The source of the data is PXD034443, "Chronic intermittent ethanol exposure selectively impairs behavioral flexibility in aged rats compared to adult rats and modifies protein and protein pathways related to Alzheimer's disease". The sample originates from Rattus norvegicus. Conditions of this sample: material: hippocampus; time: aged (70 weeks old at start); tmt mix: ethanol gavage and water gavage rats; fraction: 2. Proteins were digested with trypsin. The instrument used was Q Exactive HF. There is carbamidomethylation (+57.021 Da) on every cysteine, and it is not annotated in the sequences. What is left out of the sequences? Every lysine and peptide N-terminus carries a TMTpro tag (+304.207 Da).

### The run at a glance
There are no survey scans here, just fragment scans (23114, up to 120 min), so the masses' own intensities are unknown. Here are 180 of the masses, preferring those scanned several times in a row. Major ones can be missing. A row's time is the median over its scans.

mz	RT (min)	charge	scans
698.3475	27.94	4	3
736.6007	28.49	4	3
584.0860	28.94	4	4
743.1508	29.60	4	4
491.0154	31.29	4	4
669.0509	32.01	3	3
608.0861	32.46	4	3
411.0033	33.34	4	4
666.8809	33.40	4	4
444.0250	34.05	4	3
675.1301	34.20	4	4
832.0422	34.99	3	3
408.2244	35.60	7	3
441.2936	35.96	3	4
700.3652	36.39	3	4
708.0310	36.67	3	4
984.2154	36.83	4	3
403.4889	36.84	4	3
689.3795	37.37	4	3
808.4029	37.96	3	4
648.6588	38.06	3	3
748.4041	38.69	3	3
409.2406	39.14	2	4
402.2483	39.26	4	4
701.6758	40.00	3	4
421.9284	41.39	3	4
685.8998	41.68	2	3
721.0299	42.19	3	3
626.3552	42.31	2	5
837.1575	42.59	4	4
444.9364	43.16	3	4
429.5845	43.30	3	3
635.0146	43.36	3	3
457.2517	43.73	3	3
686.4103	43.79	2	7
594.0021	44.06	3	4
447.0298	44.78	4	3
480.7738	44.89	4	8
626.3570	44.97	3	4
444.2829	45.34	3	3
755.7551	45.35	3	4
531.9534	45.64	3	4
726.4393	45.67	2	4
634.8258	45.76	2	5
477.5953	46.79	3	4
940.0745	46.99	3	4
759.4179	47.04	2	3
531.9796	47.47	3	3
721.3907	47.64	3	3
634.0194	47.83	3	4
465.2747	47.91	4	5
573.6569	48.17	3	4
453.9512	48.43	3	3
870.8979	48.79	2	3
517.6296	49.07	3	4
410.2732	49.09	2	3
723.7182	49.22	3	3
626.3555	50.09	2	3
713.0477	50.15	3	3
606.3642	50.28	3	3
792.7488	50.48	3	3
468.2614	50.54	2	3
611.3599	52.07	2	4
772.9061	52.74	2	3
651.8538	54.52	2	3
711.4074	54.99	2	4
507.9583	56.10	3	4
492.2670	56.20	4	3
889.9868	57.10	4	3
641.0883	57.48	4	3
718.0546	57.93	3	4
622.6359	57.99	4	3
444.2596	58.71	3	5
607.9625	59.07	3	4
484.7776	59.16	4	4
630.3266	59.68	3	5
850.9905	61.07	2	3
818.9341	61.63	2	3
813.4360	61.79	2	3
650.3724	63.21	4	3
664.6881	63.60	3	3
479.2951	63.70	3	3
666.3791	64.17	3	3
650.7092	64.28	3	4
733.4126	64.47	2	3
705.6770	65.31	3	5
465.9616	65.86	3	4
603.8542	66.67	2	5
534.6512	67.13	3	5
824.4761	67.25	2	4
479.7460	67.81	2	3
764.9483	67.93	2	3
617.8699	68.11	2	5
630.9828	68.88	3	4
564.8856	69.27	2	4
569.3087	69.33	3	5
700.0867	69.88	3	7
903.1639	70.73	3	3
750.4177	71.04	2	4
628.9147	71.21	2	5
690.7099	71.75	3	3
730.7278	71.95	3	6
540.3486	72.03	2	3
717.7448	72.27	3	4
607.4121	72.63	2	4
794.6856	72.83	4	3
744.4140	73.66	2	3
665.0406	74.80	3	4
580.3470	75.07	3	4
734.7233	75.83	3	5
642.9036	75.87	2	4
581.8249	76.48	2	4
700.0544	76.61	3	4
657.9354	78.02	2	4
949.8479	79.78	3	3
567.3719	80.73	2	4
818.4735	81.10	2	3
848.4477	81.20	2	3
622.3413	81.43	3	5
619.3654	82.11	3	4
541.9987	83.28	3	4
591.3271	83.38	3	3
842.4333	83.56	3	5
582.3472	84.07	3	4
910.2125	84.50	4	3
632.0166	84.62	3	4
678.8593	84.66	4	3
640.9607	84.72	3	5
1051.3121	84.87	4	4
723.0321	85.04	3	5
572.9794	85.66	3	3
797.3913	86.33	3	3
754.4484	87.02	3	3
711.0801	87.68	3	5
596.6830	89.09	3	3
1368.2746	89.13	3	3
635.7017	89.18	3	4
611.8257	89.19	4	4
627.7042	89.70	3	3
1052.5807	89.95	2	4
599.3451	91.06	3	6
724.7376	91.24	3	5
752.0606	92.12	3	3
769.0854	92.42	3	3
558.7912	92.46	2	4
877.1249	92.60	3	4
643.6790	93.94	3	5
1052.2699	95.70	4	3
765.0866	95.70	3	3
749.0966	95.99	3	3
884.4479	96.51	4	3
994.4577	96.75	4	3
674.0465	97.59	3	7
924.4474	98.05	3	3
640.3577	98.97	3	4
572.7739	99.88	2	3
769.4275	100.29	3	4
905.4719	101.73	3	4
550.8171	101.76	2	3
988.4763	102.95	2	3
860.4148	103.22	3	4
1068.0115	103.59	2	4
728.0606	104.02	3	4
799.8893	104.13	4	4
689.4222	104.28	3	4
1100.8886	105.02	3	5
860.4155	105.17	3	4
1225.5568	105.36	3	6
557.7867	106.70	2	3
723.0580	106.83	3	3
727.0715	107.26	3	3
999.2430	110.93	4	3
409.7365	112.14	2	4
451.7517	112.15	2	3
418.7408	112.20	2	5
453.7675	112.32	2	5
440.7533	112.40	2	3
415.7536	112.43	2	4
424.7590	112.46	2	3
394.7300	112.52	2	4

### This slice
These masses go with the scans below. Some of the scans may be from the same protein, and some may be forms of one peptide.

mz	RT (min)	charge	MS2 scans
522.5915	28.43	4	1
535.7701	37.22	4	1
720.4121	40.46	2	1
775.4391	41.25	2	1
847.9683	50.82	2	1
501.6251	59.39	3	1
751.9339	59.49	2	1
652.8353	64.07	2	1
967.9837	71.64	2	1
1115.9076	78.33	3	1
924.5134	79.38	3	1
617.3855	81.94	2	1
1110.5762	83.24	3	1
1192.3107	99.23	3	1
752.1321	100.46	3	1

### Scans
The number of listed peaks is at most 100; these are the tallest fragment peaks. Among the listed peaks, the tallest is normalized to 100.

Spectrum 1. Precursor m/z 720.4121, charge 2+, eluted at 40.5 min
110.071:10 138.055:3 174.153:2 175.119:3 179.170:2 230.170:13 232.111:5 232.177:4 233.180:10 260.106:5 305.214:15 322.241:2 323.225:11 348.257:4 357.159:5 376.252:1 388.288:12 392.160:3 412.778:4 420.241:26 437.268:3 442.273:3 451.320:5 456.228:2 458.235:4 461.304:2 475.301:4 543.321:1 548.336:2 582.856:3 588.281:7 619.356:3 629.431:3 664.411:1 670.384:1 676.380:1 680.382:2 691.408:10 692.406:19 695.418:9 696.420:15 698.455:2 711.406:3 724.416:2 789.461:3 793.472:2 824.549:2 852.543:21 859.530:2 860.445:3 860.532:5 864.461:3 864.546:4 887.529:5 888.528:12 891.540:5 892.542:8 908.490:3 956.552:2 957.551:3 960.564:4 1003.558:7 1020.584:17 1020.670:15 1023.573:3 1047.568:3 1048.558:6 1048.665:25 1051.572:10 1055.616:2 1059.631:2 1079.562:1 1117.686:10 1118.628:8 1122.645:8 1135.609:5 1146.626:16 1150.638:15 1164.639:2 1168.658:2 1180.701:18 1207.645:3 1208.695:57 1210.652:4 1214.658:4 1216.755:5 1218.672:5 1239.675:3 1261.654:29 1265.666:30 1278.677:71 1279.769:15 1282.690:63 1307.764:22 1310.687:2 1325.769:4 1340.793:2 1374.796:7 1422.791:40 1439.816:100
Ion assignments: 392.16 (y3), 588.28 (y5), 1020.58 (y6), 420.24 (b1), 852.54 (b2), 1048.67 (b4), 1208.70 (b5), 1307.76 (b6), 1003.56 (y6-NH3), 824.55 (a2), 1020.67 (a4), 1180.70 (a5), 1279.77 (a6), 711.41 (parent-H2O 2+), 1439.82 (parent), 305.21 (intact tag)
ID: DKPVCVN 0.90

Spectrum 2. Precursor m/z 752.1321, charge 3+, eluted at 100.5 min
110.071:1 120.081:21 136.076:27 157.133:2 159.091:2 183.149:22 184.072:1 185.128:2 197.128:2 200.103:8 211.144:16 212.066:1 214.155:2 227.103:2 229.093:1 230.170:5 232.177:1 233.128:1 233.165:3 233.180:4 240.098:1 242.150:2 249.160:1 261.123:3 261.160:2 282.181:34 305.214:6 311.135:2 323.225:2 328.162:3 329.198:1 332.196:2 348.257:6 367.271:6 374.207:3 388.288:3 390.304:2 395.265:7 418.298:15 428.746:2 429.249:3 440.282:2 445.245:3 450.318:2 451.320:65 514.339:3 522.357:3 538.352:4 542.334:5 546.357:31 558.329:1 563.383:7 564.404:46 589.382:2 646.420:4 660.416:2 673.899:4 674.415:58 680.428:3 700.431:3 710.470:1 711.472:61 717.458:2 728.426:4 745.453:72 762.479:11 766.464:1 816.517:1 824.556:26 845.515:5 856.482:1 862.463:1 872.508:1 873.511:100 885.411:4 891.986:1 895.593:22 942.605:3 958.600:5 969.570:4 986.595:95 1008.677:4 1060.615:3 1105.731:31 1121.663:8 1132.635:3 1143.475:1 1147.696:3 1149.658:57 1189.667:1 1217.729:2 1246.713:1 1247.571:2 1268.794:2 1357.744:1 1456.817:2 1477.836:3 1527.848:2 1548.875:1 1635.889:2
Ion assignments: 451.32 (y1), 564.40 (y2), 711.47 (y3), 824.56 (y4), 895.59 (y5), 1008.68 (y6), 1105.73 (y7), 1268.79 (y8), 418.30 (b1), 546.36 (b2), 674.42 (b3), 745.45 (b4), 873.51 (b5), 986.60 (b6), 1149.66 (b7), 1246.71 (b8), 728.43 (b4-NH3), 856.48 (b5-NH3), 969.57 (b6-NH3), 1132.64 (b7-NH3), 390.30 (a1), 646.42 (a3), 717.46 (a4), 845.52 (a5), 958.60 (a6), 1121.66 (a7), 157.13 (internal IA-CO), 183.15 (internal PI-CO), 185.13 (internal IA), 200.10 (internal QA), 211.14 (internal PI), 214.16 (internal QL-CO), 233.13 (internal YP-CO), 233.17 (internal IF-CO), 242.15 (internal QL), 261.12 (internal YP), 261.16 (internal IF), 282.18 (internal PIA), 328.16 (internal QQA), 332.20 (internal AIF), 374.21 (internal LYP), 395.27 (internal PIAI), 445.25 (internal YPIA), 542.33 (internal PIAIF), 120.08 (imm F), 136.08 (imm Y), 305.21 (intact tag)
ID: LQQAQLYPIAIFIK 0.99

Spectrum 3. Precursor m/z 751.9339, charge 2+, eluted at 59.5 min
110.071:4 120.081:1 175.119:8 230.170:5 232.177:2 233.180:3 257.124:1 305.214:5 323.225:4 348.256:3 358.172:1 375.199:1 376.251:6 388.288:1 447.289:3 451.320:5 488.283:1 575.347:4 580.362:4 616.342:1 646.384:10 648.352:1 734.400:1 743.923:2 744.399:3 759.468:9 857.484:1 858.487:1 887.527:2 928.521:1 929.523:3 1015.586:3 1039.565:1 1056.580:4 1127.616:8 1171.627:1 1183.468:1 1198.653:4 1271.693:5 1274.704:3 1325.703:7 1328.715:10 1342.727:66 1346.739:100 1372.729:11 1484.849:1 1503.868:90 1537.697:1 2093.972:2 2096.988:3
Ion assignments: 175.12 (y1), 375.20 (y3), 488.28 (y4), 616.34 (y5), 744.40 (y6), 857.48 (y7), 928.52 (y8), 1056.58 (y9), 1127.62 (y10), 376.25 (b1), 447.29 (b2), 575.35 (b3), 646.38 (b4), 759.47 (b5), 887.53 (b6), 1015.59 (b7), 358.17 (y3-NH3), 348.26 (a1), 305.21 (intact tag), 858.49 (y7 isotope)
ID: AAQAIQQLAER 0.99

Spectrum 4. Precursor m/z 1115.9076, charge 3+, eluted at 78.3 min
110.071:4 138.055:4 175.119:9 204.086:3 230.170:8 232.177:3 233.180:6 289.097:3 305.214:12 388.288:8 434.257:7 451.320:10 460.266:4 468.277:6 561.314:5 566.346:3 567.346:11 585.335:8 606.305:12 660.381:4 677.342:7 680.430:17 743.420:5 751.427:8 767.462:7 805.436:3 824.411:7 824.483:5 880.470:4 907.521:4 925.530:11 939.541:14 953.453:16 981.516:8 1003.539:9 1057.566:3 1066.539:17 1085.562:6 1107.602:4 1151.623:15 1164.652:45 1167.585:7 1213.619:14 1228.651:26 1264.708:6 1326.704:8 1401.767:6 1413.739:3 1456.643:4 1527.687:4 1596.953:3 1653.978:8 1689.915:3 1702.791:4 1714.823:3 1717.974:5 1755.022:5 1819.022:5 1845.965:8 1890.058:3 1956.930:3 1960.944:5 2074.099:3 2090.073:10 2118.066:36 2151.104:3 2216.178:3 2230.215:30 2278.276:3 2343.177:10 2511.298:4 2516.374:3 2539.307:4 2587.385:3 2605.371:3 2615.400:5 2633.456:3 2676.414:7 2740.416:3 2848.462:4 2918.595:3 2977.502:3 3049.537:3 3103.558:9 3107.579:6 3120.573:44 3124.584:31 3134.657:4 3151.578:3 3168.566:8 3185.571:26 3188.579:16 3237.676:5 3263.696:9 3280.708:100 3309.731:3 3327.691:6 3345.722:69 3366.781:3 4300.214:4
Ion assignments: 175.12 (y1), 460.27 (y3), 561.31 (y4), 660.38 (y5), 1003.54 (y8), 1228.65 (y10), 1717.97 (y12), 1819.02 (y13), 1890.06 (y14), 2740.42 (y21), 434.26 (b1), 606.31 (b3), 677.34 (b4), 824.41 (b5), 953.45 (b6), 1066.54 (b7), 1167.59 (b8), 1527.69 (b11), 2118.07 (b14), 2343.18 (b16), 2539.31 (b18), 743.42 (y6-CH4SO), 939.54 (y8-CH4SO), 1164.65 (y10-CH4SO), 1596.95 (y11-CH4SO), 1653.98 (y12-CH4SO), 1755.02 (y13-CH4SO), 2216.18 (y17-CH4SO), 2605.37 (y20-CH4SO), 2676.41 (y21-CH4SO), 2848.46 (y23-CH4SO), 3107.58 (b23-CH4SO), 2090.07 (a14), 2511.30 (a18), 3345.72 (parent), 305.21 (intact tag)
ID: EGDAFELTCEATGKPQPVM(+15.99)VTWVR 0.99

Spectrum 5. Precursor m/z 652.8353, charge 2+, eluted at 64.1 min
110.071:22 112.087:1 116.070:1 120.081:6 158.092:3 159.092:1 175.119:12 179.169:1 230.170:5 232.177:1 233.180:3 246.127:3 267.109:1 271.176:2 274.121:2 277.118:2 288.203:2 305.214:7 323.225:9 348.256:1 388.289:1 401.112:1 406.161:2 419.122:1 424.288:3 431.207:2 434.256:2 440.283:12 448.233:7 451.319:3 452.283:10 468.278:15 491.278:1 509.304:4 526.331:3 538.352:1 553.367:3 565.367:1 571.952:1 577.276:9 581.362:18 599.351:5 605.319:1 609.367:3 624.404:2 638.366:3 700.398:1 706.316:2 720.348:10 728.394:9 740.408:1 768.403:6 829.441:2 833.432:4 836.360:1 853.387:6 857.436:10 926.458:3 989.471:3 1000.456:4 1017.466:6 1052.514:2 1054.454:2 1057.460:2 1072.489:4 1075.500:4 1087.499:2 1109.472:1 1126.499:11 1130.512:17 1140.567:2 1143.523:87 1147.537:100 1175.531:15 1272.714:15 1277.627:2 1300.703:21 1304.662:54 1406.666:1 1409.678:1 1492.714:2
Ion assignments: 175.12 (y1), 288.20 (y2), 448.23 (y3), 577.28 (y4), 706.32 (y5), 853.39 (y6), 452.28 (b1), 599.35 (b2), 728.39 (b3), 857.44 (b4), 1017.47 (b5), 158.09 (y1-NH3), 271.18 (y2-NH3), 431.21 (y3-NH3), 836.36 (y6-NH3), 424.29 (a1), 700.40 (a3), 829.44 (a4), 989.47 (a5), 1304.66 (parent), 112.09 (imm R-NH3), 120.08 (imm F), 305.21 (intact tag)
ID: FFEECIR 0.99

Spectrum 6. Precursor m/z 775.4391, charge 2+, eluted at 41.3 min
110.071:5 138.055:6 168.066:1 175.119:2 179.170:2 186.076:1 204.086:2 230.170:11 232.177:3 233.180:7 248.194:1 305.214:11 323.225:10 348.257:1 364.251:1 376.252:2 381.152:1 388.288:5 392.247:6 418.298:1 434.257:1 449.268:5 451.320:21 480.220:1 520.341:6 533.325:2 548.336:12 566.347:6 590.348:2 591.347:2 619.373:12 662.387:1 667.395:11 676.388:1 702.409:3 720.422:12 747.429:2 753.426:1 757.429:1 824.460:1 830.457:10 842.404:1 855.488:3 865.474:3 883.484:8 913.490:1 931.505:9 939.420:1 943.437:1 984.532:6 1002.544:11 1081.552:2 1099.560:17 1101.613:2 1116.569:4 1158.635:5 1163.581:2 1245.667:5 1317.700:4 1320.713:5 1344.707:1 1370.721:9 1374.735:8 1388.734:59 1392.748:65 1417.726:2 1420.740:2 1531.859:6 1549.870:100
Ion assignments: 451.32 (y1), 566.35 (y2), 667.40 (y3), 830.46 (y4), 931.51 (y5), 1002.54 (y6), 1101.61 (y7), 1158.64 (y8), 392.25 (b1), 449.27 (b2), 548.34 (b3), 619.37 (b4), 720.42 (b5), 883.48 (b6), 984.53 (b7), 1099.56 (b8), 913.49 (y5-H2O), 702.41 (b5-H2O), 865.47 (b6-H2O), 1081.55 (b8-H2O), 364.25 (a1), 520.34 (a3), 855.49 (a6), 1549.87 (parent), 305.21 (intact tag)
ID: SGVATYTDK 0.99

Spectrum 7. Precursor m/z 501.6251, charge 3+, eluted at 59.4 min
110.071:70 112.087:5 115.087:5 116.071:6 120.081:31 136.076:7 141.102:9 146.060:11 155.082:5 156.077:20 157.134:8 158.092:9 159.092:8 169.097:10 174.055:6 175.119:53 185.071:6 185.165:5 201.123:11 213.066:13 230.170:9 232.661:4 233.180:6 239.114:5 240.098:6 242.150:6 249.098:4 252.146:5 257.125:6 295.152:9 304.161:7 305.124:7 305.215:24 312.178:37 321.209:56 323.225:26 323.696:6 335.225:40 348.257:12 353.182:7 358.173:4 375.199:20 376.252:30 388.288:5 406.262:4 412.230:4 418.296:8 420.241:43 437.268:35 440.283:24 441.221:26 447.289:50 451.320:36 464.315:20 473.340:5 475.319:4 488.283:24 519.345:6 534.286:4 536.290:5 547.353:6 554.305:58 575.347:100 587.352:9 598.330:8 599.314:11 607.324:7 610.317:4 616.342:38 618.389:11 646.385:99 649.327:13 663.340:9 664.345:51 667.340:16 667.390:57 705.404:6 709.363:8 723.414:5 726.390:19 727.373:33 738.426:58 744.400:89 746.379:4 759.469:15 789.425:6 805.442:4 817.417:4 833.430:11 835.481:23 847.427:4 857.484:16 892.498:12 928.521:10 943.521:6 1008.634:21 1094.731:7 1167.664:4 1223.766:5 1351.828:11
The same neutral mass as scan 3, at another charge and at about the same time. Recurring here: scan 3's b5, y1, y3, y4, y5, y6, y7 and y8.
Ion assignments: 175.12 (y1), 304.16 (y2), 375.20 (y3), 488.28 (y4), 616.34 (y5), 744.40 (y6), 857.48 (y7), 928.52 (y8), 376.25 (b1), 447.29 (b2), 575.35 (b3), 646.39 (b4), 759.47 (b5), 158.09 (y1-NH3), 358.17 (y3-NH3), 598.33 (y5-H2O), 599.31 (y5-NH3), 726.39 (y6-H2O), 727.37 (y6-NH3), 420.24 (y7-H2O 2+), 348.26 (a1), 547.35 (a3), 618.39 (a4), 112.09 (imm R-NH3), 305.22 (intact tag)
ID: AAQAIQQLAER 0.99

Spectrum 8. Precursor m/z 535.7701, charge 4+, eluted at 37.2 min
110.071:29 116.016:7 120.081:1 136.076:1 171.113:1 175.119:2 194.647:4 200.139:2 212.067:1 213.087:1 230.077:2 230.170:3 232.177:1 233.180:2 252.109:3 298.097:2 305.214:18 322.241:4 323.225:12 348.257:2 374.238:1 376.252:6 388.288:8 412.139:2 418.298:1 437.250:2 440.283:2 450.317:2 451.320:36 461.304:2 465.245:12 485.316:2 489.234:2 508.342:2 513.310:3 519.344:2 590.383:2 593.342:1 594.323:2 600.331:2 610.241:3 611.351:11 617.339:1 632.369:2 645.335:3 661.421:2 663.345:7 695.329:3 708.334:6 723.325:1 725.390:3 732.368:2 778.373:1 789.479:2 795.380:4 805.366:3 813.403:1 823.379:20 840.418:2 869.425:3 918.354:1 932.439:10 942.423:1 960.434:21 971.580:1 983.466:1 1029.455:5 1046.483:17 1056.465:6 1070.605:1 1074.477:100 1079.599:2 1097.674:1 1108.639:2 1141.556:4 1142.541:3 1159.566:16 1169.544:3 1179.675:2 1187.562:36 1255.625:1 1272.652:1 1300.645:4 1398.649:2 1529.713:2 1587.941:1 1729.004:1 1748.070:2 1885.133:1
Ion assignments: 451.32 (y1), 611.35 (y2), 725.39 (y3), 840.42 (y4), 465.25 (b1), 663.35 (b3), 823.38 (b4), 960.43 (b5), 1074.48 (b6), 1187.56 (b7), 1300.65 (b8), 708.33 (b9 2+), 1529.71 (b10), 593.34 (y2-H2O), 594.32 (y2-NH3), 645.34 (b3-H2O), 805.37 (b4-H2O), 942.42 (b5-H2O), 1056.47 (b6-H2O), 1169.54 (b7-H2O), 1398.65 (b9-NH3), 437.25 (a1), 795.38 (a4), 932.44 (a5), 1046.48 (a6), 1159.57 (a7), 1272.65 (a8), 230.08 (internal DN), 252.11 (internal HN), 298.10 (internal CH), 412.14 (internal CHN), 610.24 (internal PTCHN), 723.33 (internal PTCHNI), 110.07 (imm H), 305.21 (intact tag)
ID: CPTCHNIIDNCK 0.99

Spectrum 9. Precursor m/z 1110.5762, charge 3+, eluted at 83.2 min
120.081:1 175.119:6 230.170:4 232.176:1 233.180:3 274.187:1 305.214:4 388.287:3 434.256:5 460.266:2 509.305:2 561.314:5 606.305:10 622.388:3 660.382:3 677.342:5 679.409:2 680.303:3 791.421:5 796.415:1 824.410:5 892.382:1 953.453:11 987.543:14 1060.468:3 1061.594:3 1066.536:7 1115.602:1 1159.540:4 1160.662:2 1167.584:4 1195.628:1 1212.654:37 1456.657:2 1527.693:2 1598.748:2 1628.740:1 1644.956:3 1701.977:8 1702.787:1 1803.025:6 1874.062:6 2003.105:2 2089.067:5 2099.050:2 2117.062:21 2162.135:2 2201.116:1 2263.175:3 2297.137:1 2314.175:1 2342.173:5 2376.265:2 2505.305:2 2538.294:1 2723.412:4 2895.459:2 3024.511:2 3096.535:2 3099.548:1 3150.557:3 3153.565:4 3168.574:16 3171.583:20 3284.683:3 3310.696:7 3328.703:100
Relative to scan 4, the neutral mass is about 15.99 Da lighter. Recurring here: scan 4's b6, b7, b8, b11, y1, y3, y4 and y5. Moved by the same mass: scan 4's y8 to 987.54, y10 to 1212.65, y12 to 1701.98, y13 to 1803.03, y14 to 1874.06.
Ion assignments: 175.12 (y1), 274.19 (y2), 460.27 (y3), 561.31 (y4), 660.38 (y5), 791.42 (y6), 987.54 (y8), 1115.60 (y9), 1212.65 (y10), 1644.96 (y11), 1701.98 (y12), 1803.03 (y13), 1874.06 (y14), 2003.11 (y15), 434.26 (b1), 606.31 (b3), 677.34 (b4), 824.41 (b5), 953.45 (b6), 1066.54 (b7), 1167.58 (b8), 1456.66 (b10), 1527.69 (b11), 1628.74 (b12), 1195.63 (y10-NH3), 796.42 (a5), 120.08 (imm F), 305.21 (intact tag)
ID: EGDAFELTCEATGKPQPVMVTWVR 0.99

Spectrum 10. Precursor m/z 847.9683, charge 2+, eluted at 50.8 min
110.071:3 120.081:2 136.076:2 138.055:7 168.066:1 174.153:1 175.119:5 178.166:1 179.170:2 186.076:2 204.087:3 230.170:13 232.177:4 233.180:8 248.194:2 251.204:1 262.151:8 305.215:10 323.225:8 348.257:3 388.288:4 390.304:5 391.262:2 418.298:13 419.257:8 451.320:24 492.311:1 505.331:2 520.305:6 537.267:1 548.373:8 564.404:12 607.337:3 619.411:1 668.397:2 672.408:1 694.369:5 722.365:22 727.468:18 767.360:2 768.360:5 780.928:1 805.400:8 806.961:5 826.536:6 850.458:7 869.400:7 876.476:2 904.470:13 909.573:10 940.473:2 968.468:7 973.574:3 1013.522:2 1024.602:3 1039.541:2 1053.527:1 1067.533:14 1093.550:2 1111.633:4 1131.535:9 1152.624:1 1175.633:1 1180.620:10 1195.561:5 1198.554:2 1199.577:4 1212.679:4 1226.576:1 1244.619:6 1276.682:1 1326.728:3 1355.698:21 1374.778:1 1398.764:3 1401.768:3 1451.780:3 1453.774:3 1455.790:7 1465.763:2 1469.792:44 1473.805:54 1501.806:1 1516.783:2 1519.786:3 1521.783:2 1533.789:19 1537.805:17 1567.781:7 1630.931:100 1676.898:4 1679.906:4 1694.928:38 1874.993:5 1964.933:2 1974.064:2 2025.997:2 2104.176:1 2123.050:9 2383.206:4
Ion assignments: 451.32 (y1), 564.40 (y2), 727.47 (y3), 826.54 (y4), 973.57 (y5), 1175.63 (y7), 1276.68 (y8), 419.26 (b1), 520.31 (b2), 607.34 (b3), 722.37 (b4), 869.40 (b5), 968.47 (b6), 1131.54 (b7), 1244.62 (b8), 909.57 (y5-CH4SO), 1024.60 (y6-CH4SO), 1111.63 (y7-CH4SO), 1212.68 (y8-CH4SO), 805.40 (b5-CH4SO), 904.47 (b6-CH4SO), 1067.53 (b7-CH4SO), 1180.62 (b8-CH4SO), 391.26 (a1), 492.31 (a2), 694.37 (a4), 940.47 (a6), 1694.93 (parent), 136.08 (imm Y), 305.22 (intact tag)
ID: NTSDM(+15.99)VYLK 0.99

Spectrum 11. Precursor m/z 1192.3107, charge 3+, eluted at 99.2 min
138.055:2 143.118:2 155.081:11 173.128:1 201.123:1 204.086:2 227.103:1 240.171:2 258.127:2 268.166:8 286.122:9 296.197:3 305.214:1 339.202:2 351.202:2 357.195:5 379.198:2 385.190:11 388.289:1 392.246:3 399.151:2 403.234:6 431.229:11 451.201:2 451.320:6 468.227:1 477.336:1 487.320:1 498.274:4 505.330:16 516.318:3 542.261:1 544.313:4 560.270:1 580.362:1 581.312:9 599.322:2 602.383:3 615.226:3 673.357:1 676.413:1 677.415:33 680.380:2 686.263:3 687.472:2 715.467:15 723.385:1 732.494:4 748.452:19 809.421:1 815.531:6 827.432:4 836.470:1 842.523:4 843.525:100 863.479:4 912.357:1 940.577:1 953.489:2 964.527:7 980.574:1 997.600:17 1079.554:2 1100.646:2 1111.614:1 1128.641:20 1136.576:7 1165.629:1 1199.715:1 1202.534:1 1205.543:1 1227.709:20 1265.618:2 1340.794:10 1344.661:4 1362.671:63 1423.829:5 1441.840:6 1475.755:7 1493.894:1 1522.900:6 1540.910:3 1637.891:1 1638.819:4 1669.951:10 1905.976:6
Ion assignments: 451.32 (y1), 580.36 (y2), 677.42 (y3), 748.45 (y4), 863.48 (y5), 964.53 (y6), 1079.55 (y7), 1136.58 (y8), 1265.62 (y9), 1362.67 (y10), 1475.76 (y11), 1638.82 (y12), 1905.98 (y15), 953.49 (y15 2+), 392.25 (b1), 505.33 (b2), 602.38 (b3), 715.47 (b4), 843.53 (b5), 940.58 (b6), 997.60 (b7), 1128.64 (b8), 1227.71 (b9), 1340.79 (b10), 1441.84 (b11), 1540.91 (b12), 1669.95 (b13), 1344.66 (y10-H2O), 487.32 (b2-H2O), 980.57 (b7-NH3), 1111.61 (b8-NH3), 1423.83 (b11-H2O), 1522.90 (b12-H2O), 477.34 (a2), 687.47 (a4), 815.53 (a5), 1100.65 (a8), 1199.72 (a9), 155.08 (internal PG), 173.13 (internal TV-CO), 201.12 (internal TV), 227.10 (internal EP), 268.17 (internal PGI), 286.12 (internal PGM), 339.20 (internal PLQ), 385.19 (internal PGMV), 399.15 (internal PEGD), 431.23 (internal PGIY), 498.27 (internal PGMVI), 544.31 (internal PGIYI), 599.32 (internal PGMVIT), 615.23 (internal PEGDTD), 305.21 (intact tag)
ID: SLPLQPGMVITVEPGIYIPEGDTDAPEK 0.99

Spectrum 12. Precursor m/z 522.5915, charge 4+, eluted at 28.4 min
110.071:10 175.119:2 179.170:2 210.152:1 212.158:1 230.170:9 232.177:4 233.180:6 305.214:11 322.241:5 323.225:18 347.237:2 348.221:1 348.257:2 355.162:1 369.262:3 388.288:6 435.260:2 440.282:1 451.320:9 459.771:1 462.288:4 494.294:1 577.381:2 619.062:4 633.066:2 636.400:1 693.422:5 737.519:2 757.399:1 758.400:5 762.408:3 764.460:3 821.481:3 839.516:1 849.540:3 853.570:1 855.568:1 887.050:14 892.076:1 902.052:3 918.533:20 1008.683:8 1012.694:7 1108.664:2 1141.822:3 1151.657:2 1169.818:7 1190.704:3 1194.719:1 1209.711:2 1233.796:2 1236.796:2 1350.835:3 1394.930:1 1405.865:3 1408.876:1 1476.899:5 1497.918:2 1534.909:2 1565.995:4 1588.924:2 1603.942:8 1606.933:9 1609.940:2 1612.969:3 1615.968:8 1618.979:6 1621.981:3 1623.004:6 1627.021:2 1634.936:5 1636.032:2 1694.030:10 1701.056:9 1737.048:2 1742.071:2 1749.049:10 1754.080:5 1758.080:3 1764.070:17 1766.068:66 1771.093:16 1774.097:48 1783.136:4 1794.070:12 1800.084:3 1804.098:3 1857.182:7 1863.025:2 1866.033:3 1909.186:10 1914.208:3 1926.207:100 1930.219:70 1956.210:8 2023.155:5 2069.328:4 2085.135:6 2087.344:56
Ion assignments: 451.32 (y1), 636.40 (y3), 693.42 (y4), 764.46 (y5), 821.48 (y6), 918.53 (y7), 459.77 (y7 2+), 1350.84 (y8), 737.52 (b1), 369.26 (b1 2+), 1169.82 (b2), 1394.93 (b5), 1566.00 (b7), 1141.82 (a2), 2087.34 (parent), 305.21 (intact tag)
ID: KKPGAGNAK 0.90

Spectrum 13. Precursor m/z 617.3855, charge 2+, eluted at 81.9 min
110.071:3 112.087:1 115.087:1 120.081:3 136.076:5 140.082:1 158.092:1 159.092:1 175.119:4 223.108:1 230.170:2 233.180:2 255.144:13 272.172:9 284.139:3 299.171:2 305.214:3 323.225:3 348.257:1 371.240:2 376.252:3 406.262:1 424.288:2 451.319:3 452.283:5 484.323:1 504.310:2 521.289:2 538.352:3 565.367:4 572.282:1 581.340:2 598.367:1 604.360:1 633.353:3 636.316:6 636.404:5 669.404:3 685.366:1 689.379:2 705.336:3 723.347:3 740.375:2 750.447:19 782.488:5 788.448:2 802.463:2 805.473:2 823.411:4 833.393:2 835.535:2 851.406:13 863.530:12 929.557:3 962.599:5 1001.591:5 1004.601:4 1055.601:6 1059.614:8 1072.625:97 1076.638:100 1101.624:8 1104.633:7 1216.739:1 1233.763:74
Ion assignments: 175.12 (y1), 272.17 (y2), 371.24 (y3), 484.32 (y4), 598.37 (y5), 669.40 (y6), 782.49 (y7), 452.28 (b1), 565.37 (b2), 636.40 (b3), 750.45 (b4), 863.53 (b5), 962.60 (b6), 158.09 (y1-NH3), 255.14 (y2-NH3), 581.34 (y5-NH3), 424.29 (a1), 835.54 (a5), 1233.76 (parent), 112.09 (imm R-NH3), 120.08 (imm F), 305.21 (intact tag)
ID: FLANLVPR 0.99

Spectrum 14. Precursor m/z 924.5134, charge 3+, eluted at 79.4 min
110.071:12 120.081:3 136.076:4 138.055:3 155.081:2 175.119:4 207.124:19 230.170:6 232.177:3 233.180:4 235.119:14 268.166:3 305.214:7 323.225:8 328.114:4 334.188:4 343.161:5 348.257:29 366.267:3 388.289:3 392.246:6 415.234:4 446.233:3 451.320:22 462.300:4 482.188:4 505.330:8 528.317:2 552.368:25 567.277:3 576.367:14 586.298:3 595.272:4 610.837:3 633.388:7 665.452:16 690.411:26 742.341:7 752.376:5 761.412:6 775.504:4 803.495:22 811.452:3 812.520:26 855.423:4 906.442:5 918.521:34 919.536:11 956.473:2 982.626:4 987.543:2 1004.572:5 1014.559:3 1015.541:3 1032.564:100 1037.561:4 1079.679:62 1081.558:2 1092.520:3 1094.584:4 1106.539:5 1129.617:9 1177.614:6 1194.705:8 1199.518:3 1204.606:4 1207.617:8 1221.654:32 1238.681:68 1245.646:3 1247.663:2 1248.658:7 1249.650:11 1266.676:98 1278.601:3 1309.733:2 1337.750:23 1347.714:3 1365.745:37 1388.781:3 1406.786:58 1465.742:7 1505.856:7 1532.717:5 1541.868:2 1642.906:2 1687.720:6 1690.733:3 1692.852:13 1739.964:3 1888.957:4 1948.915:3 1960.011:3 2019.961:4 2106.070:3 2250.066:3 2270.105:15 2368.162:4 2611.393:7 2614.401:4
Ion assignments: 451.32 (y1), 552.37 (y2), 665.45 (y3), 812.52 (y4), 982.63 (y6), 1079.68 (y7), 1194.71 (y8), 1309.73 (y9), 1406.79 (y10), 1505.86 (y11), 1642.91 (y12), 1739.96 (y13), 392.25 (b1), 505.33 (b2), 576.37 (b3), 633.39 (b4), 690.41 (b5), 803.50 (b6), 918.52 (b7), 1032.56 (b8), 1129.62 (b9), 1266.68 (b10), 1365.75 (b11), 1692.85 (b14), 1960.01 (b17), 1388.78 (y10-H2O), 1014.56 (b8-H2O), 1015.54 (b8-NH3), 1248.66 (b10-H2O), 1249.65 (b10-NH3), 775.50 (a6), 1004.57 (a8), 1238.68 (a10), 1337.75 (a11), 155.08 (internal PG), 207.12 (internal PH-CO), 235.12 (internal PH), 268.17 (internal PGI), 328.11 (internal PDD), 334.19 (internal PHV), 343.16 (internal IDN), 415.23 (internal PGIF), 482.19 (internal PDDPG), 528.32 (internal PGIFI), 595.27 (internal PDDPGI), 110.07 (imm H), 120.08 (imm F), 305.21 (intact tag)
ID: SIAGGIDNPHVPDDPGIFITK 0.99

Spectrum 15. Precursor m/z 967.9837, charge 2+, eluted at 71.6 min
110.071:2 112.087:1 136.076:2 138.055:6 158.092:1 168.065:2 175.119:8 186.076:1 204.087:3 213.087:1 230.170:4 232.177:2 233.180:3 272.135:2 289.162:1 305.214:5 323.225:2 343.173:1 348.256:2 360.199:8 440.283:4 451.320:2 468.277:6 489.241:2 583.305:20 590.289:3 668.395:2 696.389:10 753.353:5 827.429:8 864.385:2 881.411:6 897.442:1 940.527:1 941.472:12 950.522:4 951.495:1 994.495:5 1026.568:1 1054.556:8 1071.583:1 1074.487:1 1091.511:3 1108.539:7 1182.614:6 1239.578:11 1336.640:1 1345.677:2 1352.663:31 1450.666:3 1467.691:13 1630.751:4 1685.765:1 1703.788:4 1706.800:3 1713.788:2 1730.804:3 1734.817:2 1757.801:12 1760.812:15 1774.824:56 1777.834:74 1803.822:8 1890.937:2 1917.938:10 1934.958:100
Ion assignments: 175.12 (y1), 289.16 (y2), 360.20 (y3), 489.24 (y4), 590.29 (y5), 753.35 (y6), 881.41 (y7), 994.50 (y8), 1108.54 (y9), 1239.58 (y10), 1352.66 (y11), 1467.69 (y12), 468.28 (b1), 583.31 (b2), 696.39 (b3), 827.43 (b4), 941.47 (b5), 1054.56 (b6), 1182.61 (b7), 1345.68 (b8), 158.09 (y1-NH3), 272.14 (y2-NH3), 343.17 (y3-NH3), 864.39 (y7-NH3), 1091.51 (y9-NH3), 1450.67 (y12-NH3), 440.28 (a1), 668.40 (a3), 1026.57 (a6), 1934.96 (parent), 112.09 (imm R-NH3), 136.08 (imm Y), 305.21 (intact tag)
ID: YDIMNLQYTEANR 0.99

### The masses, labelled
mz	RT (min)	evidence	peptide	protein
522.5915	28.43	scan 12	KKPGAGNAK	a variant or close relative of Grm1
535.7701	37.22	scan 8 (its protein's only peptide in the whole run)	CPTCHNIIDNCK	Nt5c3a (rests on one peptide)
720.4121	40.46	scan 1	DKPVCVN	Crtac1
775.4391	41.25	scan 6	SGVATYTDK	Crtac1
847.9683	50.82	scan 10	NTSDM(+15.99)VYLK	Dlg3
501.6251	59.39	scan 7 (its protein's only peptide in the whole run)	AAQAIQQLAER	Glyctk (rests on one peptide)
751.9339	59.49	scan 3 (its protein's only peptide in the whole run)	AAQAIQQLAER	Glyctk (rests on one peptide)
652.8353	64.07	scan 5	FFEECIR	Plekhd1
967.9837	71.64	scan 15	YDIMNLQYTEANR	Grm1
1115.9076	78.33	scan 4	EGDAFELTCEATGKPQPVM(+15.99)VTWVR	Cadm1
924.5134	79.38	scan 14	SIAGGIDNPHVPDDPGIFITK	Dlg3
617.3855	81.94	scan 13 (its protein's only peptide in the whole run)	FLANLVPR	Rem2 (rests on one peptide)
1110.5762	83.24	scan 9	EGDAFELTCEATGKPQPVMVTWVR	Cadm1
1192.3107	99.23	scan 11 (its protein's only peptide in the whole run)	SLPLQPGMVITVEPGIYIPEGDTDAPEK	Xpnpep3 (rests on one peptide)
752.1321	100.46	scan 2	LQQAQLYPIAIFIK	Dlg3

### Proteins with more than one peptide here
- Scans 1 and 6: 2 peptides of Cartilage acidic protein 1 (Crtac1, A0A096MJG4). These scans cover residues 141-149 and 574-580 of its 652 residues.
- Scans 2, 10 and 14: 3 peptides of Disks large homolog 3 (Dlg3, Q62936). These scans cover residues 162-182, 318-326 and 763-776 of its 849 residues.
- Scans 12 and 15: 2 peptides of Metabotropic glutamate receptor 1 (Grm1, P23385) or of its close relatives.